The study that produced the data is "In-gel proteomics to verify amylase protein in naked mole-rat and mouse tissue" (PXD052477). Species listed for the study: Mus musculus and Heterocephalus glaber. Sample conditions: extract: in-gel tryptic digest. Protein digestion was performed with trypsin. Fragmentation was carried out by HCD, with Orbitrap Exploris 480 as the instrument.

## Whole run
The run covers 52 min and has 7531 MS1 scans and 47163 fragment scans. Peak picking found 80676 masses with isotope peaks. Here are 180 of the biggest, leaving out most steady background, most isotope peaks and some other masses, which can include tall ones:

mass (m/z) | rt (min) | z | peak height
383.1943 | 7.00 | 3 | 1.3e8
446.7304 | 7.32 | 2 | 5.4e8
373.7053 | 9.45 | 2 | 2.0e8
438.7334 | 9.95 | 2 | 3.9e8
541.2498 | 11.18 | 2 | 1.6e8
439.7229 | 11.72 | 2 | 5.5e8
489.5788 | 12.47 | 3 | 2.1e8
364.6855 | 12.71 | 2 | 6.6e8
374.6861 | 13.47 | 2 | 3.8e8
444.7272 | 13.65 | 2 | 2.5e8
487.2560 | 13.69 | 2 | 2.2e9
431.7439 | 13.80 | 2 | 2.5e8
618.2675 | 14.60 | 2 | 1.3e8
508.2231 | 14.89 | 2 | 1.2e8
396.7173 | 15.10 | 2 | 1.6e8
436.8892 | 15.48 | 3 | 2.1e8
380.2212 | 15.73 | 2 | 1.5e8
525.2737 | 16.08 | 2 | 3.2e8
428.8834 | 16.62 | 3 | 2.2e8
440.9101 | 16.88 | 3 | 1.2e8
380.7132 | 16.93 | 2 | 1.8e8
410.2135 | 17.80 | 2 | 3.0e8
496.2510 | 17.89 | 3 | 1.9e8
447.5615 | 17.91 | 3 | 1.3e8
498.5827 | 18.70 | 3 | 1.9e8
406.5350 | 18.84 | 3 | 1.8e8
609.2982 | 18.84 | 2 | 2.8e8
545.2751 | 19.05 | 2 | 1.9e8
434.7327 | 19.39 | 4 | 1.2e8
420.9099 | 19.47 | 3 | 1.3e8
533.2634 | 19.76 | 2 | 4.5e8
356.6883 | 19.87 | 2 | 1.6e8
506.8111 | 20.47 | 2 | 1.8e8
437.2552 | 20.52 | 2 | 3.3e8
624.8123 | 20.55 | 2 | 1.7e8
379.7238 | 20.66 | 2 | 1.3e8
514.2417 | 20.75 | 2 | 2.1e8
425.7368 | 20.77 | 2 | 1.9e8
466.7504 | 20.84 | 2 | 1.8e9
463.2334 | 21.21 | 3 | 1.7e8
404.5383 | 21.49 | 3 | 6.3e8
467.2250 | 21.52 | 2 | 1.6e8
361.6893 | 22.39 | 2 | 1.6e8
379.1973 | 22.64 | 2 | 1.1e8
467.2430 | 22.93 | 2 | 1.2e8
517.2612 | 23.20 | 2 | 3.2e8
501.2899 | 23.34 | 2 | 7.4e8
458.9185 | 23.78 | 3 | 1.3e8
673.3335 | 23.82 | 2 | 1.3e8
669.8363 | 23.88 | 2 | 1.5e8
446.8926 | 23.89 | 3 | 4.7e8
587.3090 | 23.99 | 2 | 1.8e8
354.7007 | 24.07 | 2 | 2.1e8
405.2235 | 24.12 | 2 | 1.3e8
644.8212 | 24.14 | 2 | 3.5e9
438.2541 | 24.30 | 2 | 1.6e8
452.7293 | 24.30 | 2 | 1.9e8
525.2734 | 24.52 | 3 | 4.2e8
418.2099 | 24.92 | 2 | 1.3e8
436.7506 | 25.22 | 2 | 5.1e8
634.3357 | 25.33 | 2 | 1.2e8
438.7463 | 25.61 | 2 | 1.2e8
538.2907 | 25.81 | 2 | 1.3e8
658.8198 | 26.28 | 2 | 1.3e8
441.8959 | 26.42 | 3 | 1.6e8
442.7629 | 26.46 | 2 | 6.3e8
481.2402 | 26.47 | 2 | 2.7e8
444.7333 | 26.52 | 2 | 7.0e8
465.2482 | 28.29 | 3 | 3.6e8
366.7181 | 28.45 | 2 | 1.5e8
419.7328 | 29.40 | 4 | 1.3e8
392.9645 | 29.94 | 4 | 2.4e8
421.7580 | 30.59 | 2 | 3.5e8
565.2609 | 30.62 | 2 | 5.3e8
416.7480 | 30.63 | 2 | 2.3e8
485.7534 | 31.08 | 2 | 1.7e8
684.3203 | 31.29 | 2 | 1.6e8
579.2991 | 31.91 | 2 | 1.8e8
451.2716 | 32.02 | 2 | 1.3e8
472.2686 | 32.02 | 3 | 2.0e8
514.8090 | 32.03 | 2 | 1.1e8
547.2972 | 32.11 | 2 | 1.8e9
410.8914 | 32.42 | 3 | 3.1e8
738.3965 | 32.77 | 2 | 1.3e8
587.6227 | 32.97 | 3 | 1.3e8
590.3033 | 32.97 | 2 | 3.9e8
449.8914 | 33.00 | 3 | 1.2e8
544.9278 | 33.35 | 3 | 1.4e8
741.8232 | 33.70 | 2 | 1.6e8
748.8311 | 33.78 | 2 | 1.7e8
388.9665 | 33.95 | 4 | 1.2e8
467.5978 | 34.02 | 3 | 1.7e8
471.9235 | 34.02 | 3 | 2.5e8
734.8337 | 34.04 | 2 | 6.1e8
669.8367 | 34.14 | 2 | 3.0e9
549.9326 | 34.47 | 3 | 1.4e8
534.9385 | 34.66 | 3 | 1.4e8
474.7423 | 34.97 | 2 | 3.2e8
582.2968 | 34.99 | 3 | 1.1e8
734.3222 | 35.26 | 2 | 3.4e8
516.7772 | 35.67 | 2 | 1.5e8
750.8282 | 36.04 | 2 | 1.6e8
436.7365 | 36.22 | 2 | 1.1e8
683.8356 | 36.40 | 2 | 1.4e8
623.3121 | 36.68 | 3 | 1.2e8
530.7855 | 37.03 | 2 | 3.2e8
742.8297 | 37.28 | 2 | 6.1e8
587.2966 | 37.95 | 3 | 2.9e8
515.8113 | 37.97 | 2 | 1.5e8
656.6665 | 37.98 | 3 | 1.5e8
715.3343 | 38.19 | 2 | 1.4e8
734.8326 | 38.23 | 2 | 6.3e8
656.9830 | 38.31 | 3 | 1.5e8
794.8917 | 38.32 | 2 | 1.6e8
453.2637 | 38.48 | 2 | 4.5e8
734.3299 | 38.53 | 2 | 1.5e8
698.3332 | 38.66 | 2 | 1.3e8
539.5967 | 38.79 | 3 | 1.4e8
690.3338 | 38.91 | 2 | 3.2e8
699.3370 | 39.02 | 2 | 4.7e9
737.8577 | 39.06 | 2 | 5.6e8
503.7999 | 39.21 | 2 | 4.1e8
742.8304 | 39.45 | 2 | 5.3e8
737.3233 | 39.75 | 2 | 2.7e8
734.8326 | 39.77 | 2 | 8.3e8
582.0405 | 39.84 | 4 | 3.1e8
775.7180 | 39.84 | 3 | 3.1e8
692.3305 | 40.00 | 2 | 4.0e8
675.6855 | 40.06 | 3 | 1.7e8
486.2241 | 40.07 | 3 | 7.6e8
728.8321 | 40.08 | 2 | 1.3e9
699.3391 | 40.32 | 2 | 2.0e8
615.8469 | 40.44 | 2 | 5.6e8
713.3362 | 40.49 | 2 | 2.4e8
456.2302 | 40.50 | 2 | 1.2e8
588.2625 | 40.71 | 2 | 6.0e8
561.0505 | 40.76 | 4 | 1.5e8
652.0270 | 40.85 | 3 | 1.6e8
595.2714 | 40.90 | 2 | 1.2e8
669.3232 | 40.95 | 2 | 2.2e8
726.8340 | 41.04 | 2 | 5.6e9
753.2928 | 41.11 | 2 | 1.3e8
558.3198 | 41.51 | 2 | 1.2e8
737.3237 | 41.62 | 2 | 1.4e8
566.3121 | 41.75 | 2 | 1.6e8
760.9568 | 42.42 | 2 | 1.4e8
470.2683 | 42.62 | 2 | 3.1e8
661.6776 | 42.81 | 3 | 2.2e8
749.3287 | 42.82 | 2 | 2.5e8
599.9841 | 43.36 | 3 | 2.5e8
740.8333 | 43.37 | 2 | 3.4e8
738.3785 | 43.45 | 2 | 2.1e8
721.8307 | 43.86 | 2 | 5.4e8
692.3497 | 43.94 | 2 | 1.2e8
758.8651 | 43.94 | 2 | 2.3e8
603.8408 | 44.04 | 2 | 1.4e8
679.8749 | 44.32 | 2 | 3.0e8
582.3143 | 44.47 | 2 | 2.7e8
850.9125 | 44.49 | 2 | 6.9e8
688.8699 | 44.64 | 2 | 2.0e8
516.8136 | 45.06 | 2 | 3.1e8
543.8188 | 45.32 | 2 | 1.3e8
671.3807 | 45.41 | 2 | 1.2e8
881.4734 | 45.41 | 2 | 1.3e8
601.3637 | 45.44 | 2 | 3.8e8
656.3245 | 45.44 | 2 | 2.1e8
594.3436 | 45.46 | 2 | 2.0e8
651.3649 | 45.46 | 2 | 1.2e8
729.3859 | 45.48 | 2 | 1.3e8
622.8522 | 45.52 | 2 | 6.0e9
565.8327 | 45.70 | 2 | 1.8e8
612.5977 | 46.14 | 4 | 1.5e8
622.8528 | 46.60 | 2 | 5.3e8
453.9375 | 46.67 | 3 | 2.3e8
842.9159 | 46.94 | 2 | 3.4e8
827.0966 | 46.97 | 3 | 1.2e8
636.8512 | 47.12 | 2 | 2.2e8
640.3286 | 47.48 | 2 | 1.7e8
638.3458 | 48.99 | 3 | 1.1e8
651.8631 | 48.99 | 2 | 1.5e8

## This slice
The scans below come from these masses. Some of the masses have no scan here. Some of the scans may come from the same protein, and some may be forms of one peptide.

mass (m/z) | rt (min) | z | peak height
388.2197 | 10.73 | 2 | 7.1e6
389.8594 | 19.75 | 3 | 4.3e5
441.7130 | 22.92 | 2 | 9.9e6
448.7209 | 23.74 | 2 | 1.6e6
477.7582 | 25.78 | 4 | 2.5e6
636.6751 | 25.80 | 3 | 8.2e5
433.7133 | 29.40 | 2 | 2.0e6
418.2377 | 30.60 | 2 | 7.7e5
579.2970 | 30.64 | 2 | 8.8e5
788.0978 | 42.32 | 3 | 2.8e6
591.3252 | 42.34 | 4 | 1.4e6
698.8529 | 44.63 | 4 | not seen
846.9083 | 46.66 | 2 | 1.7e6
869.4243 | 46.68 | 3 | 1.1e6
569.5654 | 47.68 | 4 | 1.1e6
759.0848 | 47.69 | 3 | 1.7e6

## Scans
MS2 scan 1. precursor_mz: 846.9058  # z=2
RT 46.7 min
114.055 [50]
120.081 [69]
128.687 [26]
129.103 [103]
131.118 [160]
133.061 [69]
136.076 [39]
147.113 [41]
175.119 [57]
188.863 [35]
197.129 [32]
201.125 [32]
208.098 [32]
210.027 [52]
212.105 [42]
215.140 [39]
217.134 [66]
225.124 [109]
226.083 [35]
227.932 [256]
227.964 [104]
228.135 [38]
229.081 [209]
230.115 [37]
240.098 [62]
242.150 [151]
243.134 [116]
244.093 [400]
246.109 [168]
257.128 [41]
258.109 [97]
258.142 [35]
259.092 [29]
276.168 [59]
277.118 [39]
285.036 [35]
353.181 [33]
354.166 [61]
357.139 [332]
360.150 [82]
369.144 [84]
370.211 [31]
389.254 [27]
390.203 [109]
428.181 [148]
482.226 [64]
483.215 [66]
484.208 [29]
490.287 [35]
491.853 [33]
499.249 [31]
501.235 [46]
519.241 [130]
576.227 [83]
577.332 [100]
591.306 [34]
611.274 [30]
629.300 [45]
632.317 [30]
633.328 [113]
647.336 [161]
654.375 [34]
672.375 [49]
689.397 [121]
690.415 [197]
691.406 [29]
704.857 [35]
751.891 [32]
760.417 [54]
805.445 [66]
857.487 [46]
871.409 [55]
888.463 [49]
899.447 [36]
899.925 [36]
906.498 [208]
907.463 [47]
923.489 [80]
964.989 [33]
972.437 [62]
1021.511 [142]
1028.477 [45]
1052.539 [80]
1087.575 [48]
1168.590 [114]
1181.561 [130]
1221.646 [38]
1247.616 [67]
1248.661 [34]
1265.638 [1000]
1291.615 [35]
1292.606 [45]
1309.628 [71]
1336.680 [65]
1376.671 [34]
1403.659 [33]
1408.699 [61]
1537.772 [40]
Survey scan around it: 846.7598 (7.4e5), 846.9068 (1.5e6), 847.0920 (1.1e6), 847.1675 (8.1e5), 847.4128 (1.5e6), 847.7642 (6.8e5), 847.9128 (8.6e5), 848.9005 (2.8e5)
Annotation: 175.119 y1 +R, 276.168 y2 +T, 389.254 y3 +L, 577.332 y5 +ST, 690.415 y6 +I, 805.445 y7 +D, 906.498 y8 +T, 1021.511 y9 +D, 1168.590 y10 +F, 1265.638 y11 +P, 633.328 y11(2+), 1336.680 y12 +A, 114.055 b1 +(ac)-A, 229.081 b2 +D, 357.139 b3 +Q, 428.181 b4 +A, 1247.616 y11-H2O, 120.081 immonium F
Plausible peptides:
* (ac)-ADQAPFDTDISTLTR (very high, 99%)
From: Fructose-1,6-bisphosphatase 1 (FBP1, A0A0N8ESW0, Heterocephalus glaber)

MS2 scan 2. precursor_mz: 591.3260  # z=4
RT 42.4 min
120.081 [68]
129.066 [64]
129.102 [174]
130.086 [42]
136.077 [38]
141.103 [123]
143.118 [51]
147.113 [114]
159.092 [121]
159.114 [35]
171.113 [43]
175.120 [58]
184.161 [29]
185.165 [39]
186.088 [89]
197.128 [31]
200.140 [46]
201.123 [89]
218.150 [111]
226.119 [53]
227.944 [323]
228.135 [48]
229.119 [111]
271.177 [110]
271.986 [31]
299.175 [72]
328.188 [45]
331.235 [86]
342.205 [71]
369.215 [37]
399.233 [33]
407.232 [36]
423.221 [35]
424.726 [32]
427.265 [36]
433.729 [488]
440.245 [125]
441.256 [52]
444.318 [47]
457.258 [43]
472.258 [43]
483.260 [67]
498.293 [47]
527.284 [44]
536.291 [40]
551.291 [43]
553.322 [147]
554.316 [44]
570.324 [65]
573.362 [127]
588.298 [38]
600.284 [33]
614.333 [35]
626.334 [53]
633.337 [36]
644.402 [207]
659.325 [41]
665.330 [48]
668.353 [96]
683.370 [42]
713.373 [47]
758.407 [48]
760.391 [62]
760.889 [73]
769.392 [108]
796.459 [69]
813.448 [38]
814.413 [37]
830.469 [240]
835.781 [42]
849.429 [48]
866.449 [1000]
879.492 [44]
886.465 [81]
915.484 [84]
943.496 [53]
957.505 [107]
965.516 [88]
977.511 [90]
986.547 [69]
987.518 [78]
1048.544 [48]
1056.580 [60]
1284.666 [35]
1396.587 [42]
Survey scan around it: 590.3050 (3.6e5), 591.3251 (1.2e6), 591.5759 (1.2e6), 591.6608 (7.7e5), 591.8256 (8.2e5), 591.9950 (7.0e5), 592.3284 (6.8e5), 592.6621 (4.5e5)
Annotation: 175.120 y1 +R, 553.322 y4 +IHQ, 668.353 y5 +D, 769.392 y6 +T, 866.449 y7 +P, 433.729 y7(2+), 965.516 y8 +V, 483.260 y8(2+), 129.066 b2 +AG, 186.088 b3 +G, 299.175 b4 +L, 886.465 b10, 957.505 b11 +A, 1056.580 b12 +V, 1284.666 b14 +LD, 536.291 y4-NH3, 849.429 y7-NH3, 424.726 y7-H2O(2+), 271.177 a4, 228.135 internal GGL, 328.188 internal VLD, 342.205 internal LDI
Plausible peptides:
* AGGLATTGKEAVLDIVPTDIHQR (very high, 99%)
From: Fructose-1,6-bisphosphatase 1 (FBP1, A0A0N8ESW0, Heterocephalus glaber)

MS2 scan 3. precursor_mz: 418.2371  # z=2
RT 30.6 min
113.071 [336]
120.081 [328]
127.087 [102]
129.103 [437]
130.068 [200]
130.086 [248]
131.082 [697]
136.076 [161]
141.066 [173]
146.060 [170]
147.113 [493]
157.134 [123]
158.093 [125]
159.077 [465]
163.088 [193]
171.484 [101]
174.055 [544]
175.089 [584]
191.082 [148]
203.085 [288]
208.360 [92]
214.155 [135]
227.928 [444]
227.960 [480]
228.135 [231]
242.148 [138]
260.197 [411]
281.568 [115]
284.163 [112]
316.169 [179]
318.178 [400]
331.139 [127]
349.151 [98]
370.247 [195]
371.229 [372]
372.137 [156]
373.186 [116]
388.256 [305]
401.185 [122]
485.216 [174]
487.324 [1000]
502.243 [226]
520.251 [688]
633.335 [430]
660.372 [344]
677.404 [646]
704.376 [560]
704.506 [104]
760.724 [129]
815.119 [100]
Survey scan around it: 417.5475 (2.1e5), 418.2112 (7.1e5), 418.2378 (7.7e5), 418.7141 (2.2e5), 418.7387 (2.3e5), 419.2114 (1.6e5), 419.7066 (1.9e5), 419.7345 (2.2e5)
Annotation: none
Plausible peptides: unknown

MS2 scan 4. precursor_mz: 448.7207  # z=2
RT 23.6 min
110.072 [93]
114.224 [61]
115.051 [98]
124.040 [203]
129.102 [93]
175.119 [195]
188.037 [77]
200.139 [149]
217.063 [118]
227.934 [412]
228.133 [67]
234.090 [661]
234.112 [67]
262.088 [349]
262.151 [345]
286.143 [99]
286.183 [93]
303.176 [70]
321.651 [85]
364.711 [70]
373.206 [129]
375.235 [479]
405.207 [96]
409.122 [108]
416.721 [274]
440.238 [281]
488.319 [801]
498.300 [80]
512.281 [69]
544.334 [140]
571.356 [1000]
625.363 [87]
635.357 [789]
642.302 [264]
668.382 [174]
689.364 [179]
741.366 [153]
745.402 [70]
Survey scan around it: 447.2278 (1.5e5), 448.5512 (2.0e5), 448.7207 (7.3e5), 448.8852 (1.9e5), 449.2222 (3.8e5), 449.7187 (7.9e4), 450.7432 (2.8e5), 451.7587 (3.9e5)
Annotation: 175.119 y1 +R, 262.151 y2 +S, 375.235 y3 +L, 488.319 y4 +L, 635.357 y5 +M(ox), 405.207 y6(2+) +C(pam), 262.088 b2 +SC(pam), 409.122 b3 +M(ox), 571.356 y5-CH4SO, 745.402 y6-CH4SO, 373.206 y6-CH4SO(2+), 234.090 a2, 416.721 parent-CH4SO(2+)
Plausible peptides:
* SC(pam)M(ox)LLSR (high, 90%)
From: Protein NipSnap homolog 1 (NIPSNAP1, A0A0P6J286, Heterocephalus glaber)

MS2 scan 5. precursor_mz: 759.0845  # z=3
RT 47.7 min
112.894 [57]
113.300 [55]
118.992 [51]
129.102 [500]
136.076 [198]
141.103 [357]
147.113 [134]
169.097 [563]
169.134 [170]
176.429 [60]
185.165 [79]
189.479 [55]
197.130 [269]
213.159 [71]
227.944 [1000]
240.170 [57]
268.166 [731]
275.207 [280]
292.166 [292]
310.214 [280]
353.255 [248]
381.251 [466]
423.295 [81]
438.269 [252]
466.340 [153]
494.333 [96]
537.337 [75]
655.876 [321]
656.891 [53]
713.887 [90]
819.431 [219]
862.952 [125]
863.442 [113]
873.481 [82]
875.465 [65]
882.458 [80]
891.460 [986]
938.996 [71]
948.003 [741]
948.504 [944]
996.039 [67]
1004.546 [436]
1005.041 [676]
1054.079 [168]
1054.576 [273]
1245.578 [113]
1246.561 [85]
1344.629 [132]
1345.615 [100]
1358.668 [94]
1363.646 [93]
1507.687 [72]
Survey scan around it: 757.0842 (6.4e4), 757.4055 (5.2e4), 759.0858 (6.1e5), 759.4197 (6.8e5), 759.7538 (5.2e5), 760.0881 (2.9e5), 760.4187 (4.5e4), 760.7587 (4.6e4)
Annotation: 147.113 y1 +K, 275.207 y2 +K, 438.269 y3 +Y, 537.337 y4 +V, 655.876 y10(2+), 819.431 y13(2+) +PDD, 862.952 y14(2+) +S, 891.460 y15(2+) +G, 948.003 y16(2+) +L, 1004.546 y17(2+) +I, 1054.079 y18(2+) +V, 169.097 b2 +AP, 268.166 b3 +V, 381.251 b4 +I, 494.333 b5 +L, 129.102 y1-H2O, 882.458 y15-H2O(2+), 938.996 y16-H2O(2+), 996.039 y17-NH3(2+), 141.103 a2, 240.170 a3, 353.255 a4, 466.340 a5, 169.134 internal PV-CO, 185.165 internal VI-CO, 197.130 internal PV, 213.159 internal VI, 292.166 internal YK, 310.214 internal PVI, 423.295 internal PVIL, 136.076 immonium Y, 948.504 y16(2+)+i, 1005.041 y17(2+)+i, 1054.576 y18(2+)+i
Plausible peptides:
* APVILGSPDDVREFLEVYKK (very high, 99%)
From: Fructose-1,6-bisphosphatase 1 (FBP1, A0A0N8ESW0, Heterocephalus glaber)

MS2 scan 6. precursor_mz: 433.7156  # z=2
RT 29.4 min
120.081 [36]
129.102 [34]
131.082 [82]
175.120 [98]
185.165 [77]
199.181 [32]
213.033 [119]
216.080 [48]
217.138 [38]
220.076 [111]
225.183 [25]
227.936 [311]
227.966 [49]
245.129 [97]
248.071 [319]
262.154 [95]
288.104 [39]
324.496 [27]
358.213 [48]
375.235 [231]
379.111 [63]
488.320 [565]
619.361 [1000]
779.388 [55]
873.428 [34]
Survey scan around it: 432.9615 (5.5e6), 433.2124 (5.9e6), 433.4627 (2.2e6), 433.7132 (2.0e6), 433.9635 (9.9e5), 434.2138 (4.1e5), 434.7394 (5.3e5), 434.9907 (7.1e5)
Against scan 4, this peptide measures about 30.01 Da lighter. Recurring here: that scan's y1, y2, y3 and y4. Moved by the same mass: scan 4's b3 to 379.111.
Annotation: 175.120 y1 +R, 262.154 y2 +S, 375.235 y3 +L, 488.320 y4 +L, 619.361 y5 +M, 779.388 y6 +C(cam), 248.071 b2 +SC(cam), 379.111 b3 +M, 358.213 y3-NH3, 220.076 a2
Plausible peptides:
* SC(cam)MLLSR (very high, 99%)
From: Protein NipSnap homolog 1 (NIPSNAP1, A0A0P6J286, Heterocephalus glaber)

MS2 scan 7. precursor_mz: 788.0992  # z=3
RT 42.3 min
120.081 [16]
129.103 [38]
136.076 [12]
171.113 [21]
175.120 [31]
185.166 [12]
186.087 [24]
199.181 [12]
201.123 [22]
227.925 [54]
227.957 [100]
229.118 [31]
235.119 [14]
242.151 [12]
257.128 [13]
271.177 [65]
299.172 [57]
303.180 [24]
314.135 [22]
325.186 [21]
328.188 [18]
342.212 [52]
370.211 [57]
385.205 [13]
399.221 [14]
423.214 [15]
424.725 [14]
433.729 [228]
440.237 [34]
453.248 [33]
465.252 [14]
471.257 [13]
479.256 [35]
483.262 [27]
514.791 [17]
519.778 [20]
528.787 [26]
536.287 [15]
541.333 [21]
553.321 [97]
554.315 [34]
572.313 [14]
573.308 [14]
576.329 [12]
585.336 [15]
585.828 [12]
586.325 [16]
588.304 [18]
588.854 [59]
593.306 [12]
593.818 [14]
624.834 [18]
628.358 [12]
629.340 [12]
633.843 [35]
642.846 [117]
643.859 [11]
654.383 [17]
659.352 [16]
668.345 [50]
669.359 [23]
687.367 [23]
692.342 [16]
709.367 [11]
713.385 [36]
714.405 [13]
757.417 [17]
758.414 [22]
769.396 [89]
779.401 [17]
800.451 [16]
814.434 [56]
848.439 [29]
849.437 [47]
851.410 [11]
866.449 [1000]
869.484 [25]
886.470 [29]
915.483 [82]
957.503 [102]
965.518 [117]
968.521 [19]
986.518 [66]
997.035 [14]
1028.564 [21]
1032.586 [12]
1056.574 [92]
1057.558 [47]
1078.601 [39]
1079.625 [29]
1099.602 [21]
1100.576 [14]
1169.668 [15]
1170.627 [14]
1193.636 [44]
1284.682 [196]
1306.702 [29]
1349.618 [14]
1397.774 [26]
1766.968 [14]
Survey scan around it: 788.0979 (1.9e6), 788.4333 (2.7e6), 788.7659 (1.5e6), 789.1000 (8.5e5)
The same neutral mass as scan 2, in a different charge state and at about the same time. The peaks in common include that scan's y1, y4, y5, y6, y7, y7(2+), y8 and y8(2+).
Annotation: 175.120 y1 +R, 303.180 y2 +Q, 440.237 y3 +H, 553.321 y4 +I, 668.345 y5 +D, 769.396 y6 +T, 385.205 y6(2+), 866.449 y7 +P, 433.729 y7(2+), 965.518 y8 +V, 483.262 y8(2+), 1078.601 y9 +I, 1193.636 y10 +D, 1306.702 y11 +L, 997.035 y18(2+), 186.087 b3 +AGG, 299.172 b4 +L, 370.211 b5 +A, 471.257 b6 +T, 572.313 b7 +T, 757.417 b9 +GK, 886.470 b10 +E, 957.503 b11 +A, 479.256 b11(2+), 1056.574 b12 +V, 528.787 b12(2+), 1169.668 b13 +L, 585.336 b13(2+), 1284.682 b14 +D, 642.846 b14(2+), 1397.774 b15 +I, 423.214 y3-NH3, 536.287 y4-NH3, 848.439 y7-H2O, 849.437 y7-NH3, 424.725 y7-H2O(2+), 588.304 y10-H2O(2+), 453.248 b6-H2O, 519.778 b12-H2O(2+), 576.329 b13-H2O(2+), 633.843 b14-H2O(2+), 271.177 a4, 342.212 a5, 171.113 internal GL, 201.123 internal LD-CO, 229.118 internal LD, 242.151 internal GLA, 314.135 internal PTD, 328.188 internal VLD, 692.342 internal PTDIHQ
Plausible peptides:
* AGGLATTGKEAVLDIVPTDIHQR (very high, 99%)
From: Fructose-1,6-bisphosphatase 1 (FBP1, A0A0N8ESW0, Heterocephalus glaber)

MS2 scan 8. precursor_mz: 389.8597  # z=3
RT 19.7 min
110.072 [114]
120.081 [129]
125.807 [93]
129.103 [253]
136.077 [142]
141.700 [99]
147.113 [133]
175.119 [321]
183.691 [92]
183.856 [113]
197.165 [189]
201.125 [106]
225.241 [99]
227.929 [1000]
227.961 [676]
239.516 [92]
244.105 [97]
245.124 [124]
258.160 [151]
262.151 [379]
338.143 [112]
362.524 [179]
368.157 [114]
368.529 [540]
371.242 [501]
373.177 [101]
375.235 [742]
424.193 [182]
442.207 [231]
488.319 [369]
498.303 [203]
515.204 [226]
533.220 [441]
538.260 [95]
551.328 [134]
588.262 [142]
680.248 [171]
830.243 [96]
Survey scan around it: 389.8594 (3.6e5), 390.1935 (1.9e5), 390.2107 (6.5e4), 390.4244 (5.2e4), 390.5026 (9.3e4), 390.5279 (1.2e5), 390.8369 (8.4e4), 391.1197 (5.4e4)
Against scan 4, the neutral mass is about 271.13 Da heavier. Shared peaks include scan 4's y1, y2, y3 and y4. Shifted by that mass: scan 4's b2 to 533.220 (b4 here), b3 to 680.248 (b5 here).
Annotation: 175.119 y1 +R, 262.151 y2 +S, 375.235 y3 +L, 488.319 y4 +L, 533.220 b4, 680.248 b5 +M(ox), 245.124 y2-NH3, 515.204 b4-H2O, 258.160 a2, 368.529 parent-CH4SO(3+)
Plausible peptides:
* ERSC(cam)M(ox)LLSR (very high, 99%)
From: Protein NipSnap homolog 1 (NIPSNAP1, A0A0P6J286, Heterocephalus glaber)

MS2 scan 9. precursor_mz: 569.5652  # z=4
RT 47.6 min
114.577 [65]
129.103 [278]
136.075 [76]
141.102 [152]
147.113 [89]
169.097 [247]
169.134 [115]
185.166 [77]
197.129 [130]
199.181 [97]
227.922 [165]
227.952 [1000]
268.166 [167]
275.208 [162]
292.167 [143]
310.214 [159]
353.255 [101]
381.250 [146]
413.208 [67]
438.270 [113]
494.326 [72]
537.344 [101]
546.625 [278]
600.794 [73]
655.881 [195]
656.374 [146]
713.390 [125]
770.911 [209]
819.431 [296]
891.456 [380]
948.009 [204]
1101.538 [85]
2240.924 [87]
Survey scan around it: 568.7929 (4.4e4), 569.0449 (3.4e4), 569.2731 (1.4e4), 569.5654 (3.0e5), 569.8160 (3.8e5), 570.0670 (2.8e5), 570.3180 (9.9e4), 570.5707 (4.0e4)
The same neutral mass as scan 5, at another charge and at about the same time. Shared peaks include that scan's y1, y2, y3, y4, y10(2+), y13(2+), y15(2+) and y16(2+).
Annotation: 147.113 y1 +K, 275.208 y2 +K, 438.270 y3 +Y, 537.344 y4 +V, 655.881 y10(2+), 713.390 y11(2+) +D, 770.911 y12(2+) +D, 819.431 y13(2+) +P, 546.625 y13(3+), 891.456 y15(2+) +GS, 948.009 y16(2+) +L, 169.097 b2 +AP, 268.166 b3 +V, 381.250 b4 +I, 129.103 y1-H2O, 141.102 a2, 353.255 a4, 169.134 internal PV-CO, 197.129 internal PV, 292.167 internal YK, 310.214 internal PVI, 136.075 immonium Y
Plausible peptides:
* APVILGSPDDVREFLEVYKK (very high, 99%)
From: Fructose-1,6-bisphosphatase 1 (FBP1, A0A0N8ESW0, Heterocephalus glaber)

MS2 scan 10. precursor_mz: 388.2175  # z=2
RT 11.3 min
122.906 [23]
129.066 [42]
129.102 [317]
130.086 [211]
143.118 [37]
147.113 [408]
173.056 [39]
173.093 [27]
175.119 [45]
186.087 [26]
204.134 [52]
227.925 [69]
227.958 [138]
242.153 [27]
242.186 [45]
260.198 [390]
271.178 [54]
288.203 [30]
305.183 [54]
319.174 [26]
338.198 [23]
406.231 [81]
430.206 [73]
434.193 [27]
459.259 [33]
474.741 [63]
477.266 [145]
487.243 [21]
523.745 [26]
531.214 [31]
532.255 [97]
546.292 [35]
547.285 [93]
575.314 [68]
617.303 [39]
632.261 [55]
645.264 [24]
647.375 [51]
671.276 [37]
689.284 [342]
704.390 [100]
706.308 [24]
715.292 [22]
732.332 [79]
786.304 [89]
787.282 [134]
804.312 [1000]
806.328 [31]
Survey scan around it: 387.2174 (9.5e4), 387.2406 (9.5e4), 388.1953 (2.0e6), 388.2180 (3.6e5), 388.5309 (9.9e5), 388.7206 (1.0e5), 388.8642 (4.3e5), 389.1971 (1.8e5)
Annotation: 147.113 y1 +K, 204.134 y2 +G, 305.183 y3 +T, 406.231 y4 +T, 477.266 y5 +A, 647.375 y7 +GL, 704.390 y8 +G, 129.066 b2 +AG, 186.087 b3 +G, 129.102 y1-H2O, 130.086 y1-NH3, 459.259 y5-H2O
Plausible peptides:
* AGGLATTGK (high, 90%)
From: Fructose-1,6-bisphosphatase 1 (FBP1, A0A0N8ESW0, Heterocephalus glaber)

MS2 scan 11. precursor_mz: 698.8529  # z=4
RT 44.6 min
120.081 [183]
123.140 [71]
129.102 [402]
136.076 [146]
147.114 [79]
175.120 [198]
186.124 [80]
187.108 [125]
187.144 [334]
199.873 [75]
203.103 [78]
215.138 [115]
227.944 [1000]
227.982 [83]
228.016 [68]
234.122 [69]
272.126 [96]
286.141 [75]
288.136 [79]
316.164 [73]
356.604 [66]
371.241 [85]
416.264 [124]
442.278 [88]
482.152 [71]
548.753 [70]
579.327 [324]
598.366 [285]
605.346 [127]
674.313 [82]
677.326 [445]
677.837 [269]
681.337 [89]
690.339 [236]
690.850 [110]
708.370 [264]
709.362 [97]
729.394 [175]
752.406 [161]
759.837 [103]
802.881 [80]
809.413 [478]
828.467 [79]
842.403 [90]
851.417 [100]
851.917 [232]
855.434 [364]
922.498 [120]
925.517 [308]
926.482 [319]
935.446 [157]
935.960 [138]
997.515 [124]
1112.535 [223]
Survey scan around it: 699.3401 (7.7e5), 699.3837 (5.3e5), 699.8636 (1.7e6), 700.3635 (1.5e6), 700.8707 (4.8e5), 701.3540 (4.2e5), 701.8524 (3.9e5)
Annotation: 175.120 y1 +R, 416.264 y3 +IQ, 579.327 y4 +Y, 708.370 y5 +E, 809.413 y6 +T, 922.498 y7 +I, 186.124 b2 +GK, 851.917 b15(2+), 935.960 b17(2+) +PA, 935.446 y16-NH3(2+), 120.081 immonium F, 136.076 immonium Y
Plausible peptides:
* GKIYSLN(deam)EGYAKDFDPAITEYIQR (low, 60%)
* GKIYSLNEGYAKDFDPAITEYIQR picked at isotope +1 (very low, 30%)
Deamidation and a 13C precursor both add about 1 Da.
From: Fructose-1,6-bisphosphatase 1 (FBP1, A0A0N8ESW0, Heterocephalus glaber)

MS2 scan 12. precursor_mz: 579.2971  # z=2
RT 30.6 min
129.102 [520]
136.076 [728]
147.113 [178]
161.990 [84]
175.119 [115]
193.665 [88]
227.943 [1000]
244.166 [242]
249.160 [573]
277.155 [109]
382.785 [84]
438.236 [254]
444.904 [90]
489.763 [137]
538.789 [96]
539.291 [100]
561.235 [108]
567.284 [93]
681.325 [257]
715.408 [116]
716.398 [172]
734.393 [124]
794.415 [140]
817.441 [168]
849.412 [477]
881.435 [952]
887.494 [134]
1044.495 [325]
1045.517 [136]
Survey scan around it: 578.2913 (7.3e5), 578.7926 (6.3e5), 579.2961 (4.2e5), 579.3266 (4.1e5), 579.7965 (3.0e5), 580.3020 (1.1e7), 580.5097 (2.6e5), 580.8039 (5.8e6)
Annotation: 147.113 y1 +K, 438.236 y4 +GYA, 567.284 y5 +E, 681.325 y6 +N, 794.415 y7 +L, 881.435 y8 +S, 1044.495 y9 +Y, 277.155 b2 +IY, 129.102 y1-H2O, 249.160 a2, 136.076 immonium Y
Plausible peptides:
* IYSLNEGYAK (very high, 99%)
From: Fructose-1,6-bisphosphatase 1 (FBP1, A0A0N8ESW0, Heterocephalus glaber)

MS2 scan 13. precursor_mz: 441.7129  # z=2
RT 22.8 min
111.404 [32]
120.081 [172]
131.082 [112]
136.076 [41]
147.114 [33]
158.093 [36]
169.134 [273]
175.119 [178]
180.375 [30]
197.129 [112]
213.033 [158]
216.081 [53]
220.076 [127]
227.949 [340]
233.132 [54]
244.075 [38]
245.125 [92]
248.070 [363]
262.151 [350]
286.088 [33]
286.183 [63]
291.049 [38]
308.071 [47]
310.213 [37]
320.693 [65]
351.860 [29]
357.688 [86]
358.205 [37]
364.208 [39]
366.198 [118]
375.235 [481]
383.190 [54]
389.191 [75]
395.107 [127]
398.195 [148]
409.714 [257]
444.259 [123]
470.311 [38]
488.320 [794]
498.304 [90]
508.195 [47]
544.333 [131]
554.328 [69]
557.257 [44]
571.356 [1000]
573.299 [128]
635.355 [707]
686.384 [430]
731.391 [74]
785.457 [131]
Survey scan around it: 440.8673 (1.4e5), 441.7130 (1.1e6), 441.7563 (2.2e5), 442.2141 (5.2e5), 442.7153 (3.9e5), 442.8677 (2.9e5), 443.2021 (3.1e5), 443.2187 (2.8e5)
Compared with scan 4, the neutral mass is about 14.02 Da lighter. Shared peaks include that scan's y1, y2, y3, y4 and y5. Shifted by that mass, divided by the ion's charge: that scan's b2 to 248.070, b3 to 395.107, y6(2+) to 398.195.
Annotation: 175.119 y1 +R, 262.151 y2 +S, 375.235 y3 +L, 488.320 y4 +L, 635.355 y5 +M(ox), 398.195 y6(2+) +C(cam), 248.070 b2 +SC(cam), 395.107 b3 +M(ox), 508.195 b4 +L, 158.093 y1-NH3, 245.125 y2-NH3, 358.205 y3-NH3, 470.311 y4-H2O, 571.356 y5-CH4SO, 731.391 y6-CH4SO, 366.198 y6-CH4SO(2+), 389.191 y6-H2O(2+), 220.076 a2, 409.714 parent-CH4SO(2+), 308.071 internal C(cam)M(ox)
Plausible peptides:
* SC(cam)M(ox)LLSR (very high, 99%)
From: Protein NipSnap homolog 1 (NIPSNAP1, A0A0P6J286, Heterocephalus glaber)

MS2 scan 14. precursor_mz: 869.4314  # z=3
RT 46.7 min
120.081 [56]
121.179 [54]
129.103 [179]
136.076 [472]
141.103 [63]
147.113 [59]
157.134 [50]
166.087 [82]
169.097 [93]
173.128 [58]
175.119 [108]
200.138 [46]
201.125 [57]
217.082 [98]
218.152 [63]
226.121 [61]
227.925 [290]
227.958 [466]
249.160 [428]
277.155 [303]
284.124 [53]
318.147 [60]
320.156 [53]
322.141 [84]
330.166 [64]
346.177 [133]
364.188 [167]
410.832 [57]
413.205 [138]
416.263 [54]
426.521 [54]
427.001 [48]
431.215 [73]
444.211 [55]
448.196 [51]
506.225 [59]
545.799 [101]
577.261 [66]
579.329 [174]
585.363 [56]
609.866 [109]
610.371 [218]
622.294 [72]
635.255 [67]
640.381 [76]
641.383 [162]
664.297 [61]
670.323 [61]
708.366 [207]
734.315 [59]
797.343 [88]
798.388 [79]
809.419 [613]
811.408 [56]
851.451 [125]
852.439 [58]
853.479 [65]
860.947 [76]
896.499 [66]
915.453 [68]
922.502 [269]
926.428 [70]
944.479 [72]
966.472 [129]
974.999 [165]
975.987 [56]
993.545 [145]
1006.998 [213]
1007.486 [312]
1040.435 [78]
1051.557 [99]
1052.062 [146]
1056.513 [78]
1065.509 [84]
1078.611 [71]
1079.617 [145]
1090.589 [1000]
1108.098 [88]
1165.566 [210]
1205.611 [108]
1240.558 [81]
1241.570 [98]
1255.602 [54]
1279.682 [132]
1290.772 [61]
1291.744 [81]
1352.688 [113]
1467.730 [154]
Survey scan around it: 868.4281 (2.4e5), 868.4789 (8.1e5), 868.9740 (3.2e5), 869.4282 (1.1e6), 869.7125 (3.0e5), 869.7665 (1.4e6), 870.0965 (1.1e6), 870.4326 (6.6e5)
Annotation: 175.119 y1 +R, 416.263 y3 +IQ, 579.329 y4 +Y, 708.366 y5 +E, 809.419 y6 +T, 922.502 y7 +I, 993.545 y8 +A, 1090.589 y9 +P, 545.799 y9(2+), 1205.611 y10 +D, 1352.688 y11 +F, 1467.730 y12 +D, 915.453 y15(2+) +YAK, 1065.509 y18(2+) +NEG, 1165.566 y20(2+) +SL, 277.155 b2 +IY, 364.188 b3 +S, 1056.513 y18-H2O(2+), 346.177 b3-H2O, 798.388 b14-H2O(2+), 249.160 a2, 141.103 internal PA-CO, 169.097 internal PA, 173.128 internal SL-CO, 200.138 internal AK, 201.125 internal SL, 284.124 internal DPA, 444.211 internal SLNE, 506.225 internal KDFD, 120.081 immonium F, 136.076 immonium Y
Plausible peptides:
* IYSLNEGYAKDFDPAITEYIQR (very high, 99%)
From: Fructose-1,6-bisphosphatase 1 (FBP1, A0A0N8ESW0, Heterocephalus glaber)

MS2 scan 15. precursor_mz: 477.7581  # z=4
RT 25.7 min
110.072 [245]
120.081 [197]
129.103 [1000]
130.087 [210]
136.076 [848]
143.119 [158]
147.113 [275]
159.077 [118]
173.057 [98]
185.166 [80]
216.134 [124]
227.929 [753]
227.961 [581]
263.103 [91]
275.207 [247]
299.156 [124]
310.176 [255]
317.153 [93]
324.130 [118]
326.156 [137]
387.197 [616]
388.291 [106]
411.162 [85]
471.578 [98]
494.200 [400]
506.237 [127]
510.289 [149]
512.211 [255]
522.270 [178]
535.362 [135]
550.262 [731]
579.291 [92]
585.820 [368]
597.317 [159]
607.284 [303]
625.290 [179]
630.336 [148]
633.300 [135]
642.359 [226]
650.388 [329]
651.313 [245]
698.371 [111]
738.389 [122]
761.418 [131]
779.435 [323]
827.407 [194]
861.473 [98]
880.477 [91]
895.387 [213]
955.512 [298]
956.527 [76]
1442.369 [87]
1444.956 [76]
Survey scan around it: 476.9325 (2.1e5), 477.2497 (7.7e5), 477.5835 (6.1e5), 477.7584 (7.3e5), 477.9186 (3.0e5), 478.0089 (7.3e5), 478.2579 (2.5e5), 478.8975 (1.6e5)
Annotation: 147.113 y1 +K, 310.176 y2 +Y, 510.289 y4 +SL, 597.317 y5 +S, 698.371 y6 +T, 827.407 y7 +E, 955.512 y8 +K, 585.820 y10(2+) +SK, 642.359 y11(2+) +L, 861.473 y15(2+), 324.130 b3 +DAH, 411.162 b4 +S, 512.211 b5 +T, 625.290 b6 +L, 738.389 b7 +L, 129.103 y1-H2O, 130.087 y1-NH3, 494.200 b5-H2O, 607.284 b6-H2O, 159.077 a2, 110.072 immonium H, 136.076 immonium Y
Plausible peptides:
* DAHSTLLSKKETSSLYK (very high, 99%)
From: Protein NipSnap homolog 1 (NIPSNAP1, A0A0P6J286, Heterocephalus glaber)
Probably co-isolated: RETYTEDFIKK (3+, m/z 477.25): 275.207 y2, 387.197 b3, 388.291 y3, 535.362 y4, 550.262 b4, 650.388 y5, 880.477 y7

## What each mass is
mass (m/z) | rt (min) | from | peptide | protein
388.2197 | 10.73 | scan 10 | AGGLATTGK | FBP1
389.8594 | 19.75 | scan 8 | ERSC(cam)M(ox)LLSR | NIPSNAP1
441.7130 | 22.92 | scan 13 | SC(cam)M(ox)LLSR | NIPSNAP1
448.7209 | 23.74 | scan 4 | SC(pam)M(ox)LLSR | NIPSNAP1
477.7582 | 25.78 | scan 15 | DAHSTLLSKKETSSLYK | NIPSNAP1
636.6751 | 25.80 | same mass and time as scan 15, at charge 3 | DAHSTLLSKKETSSLYK | NIPSNAP1
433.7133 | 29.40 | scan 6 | SC(cam)MLLSR | NIPSNAP1
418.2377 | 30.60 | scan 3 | no label | -
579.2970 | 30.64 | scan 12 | IYSLNEGYAK | FBP1
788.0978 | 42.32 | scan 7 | AGGLATTGKEAVLDIVPTDIHQR | FBP1
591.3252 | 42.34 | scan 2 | AGGLATTGKEAVLDIVPTDIHQR | FBP1
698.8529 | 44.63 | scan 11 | GKIYSLN(deam)EGYAKDFDPAITEYIQR (uncertain) | FBP1
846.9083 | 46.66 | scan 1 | (ac)-ADQAPFDTDISTLTR | FBP1
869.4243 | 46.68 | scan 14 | IYSLNEGYAKDFDPAITEYIQR | FBP1
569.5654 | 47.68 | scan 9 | APVILGSPDDVREFLEVYKK | FBP1
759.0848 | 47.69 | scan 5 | APVILGSPDDVREFLEVYKK | FBP1

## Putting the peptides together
- Scans 1, 2, 5, 7, 9, 10, 11, 12 and 14: 7 peptides of Fructose-1,6-bisphosphatase 1 (FBP1, A0A0N8ESW0, Heterocephalus glaber). These scans cover residues 2-16, 207-230 and 292-334 of its 338 residues.
- Scans 4, 6, 8, 13 and 15: 3 peptides of Protein NipSnap homolog 1 (NIPSNAP1, A0A0P6J286, Heterocephalus glaber). These scans cover residues 59-75 and 156-164 of its 286 residues.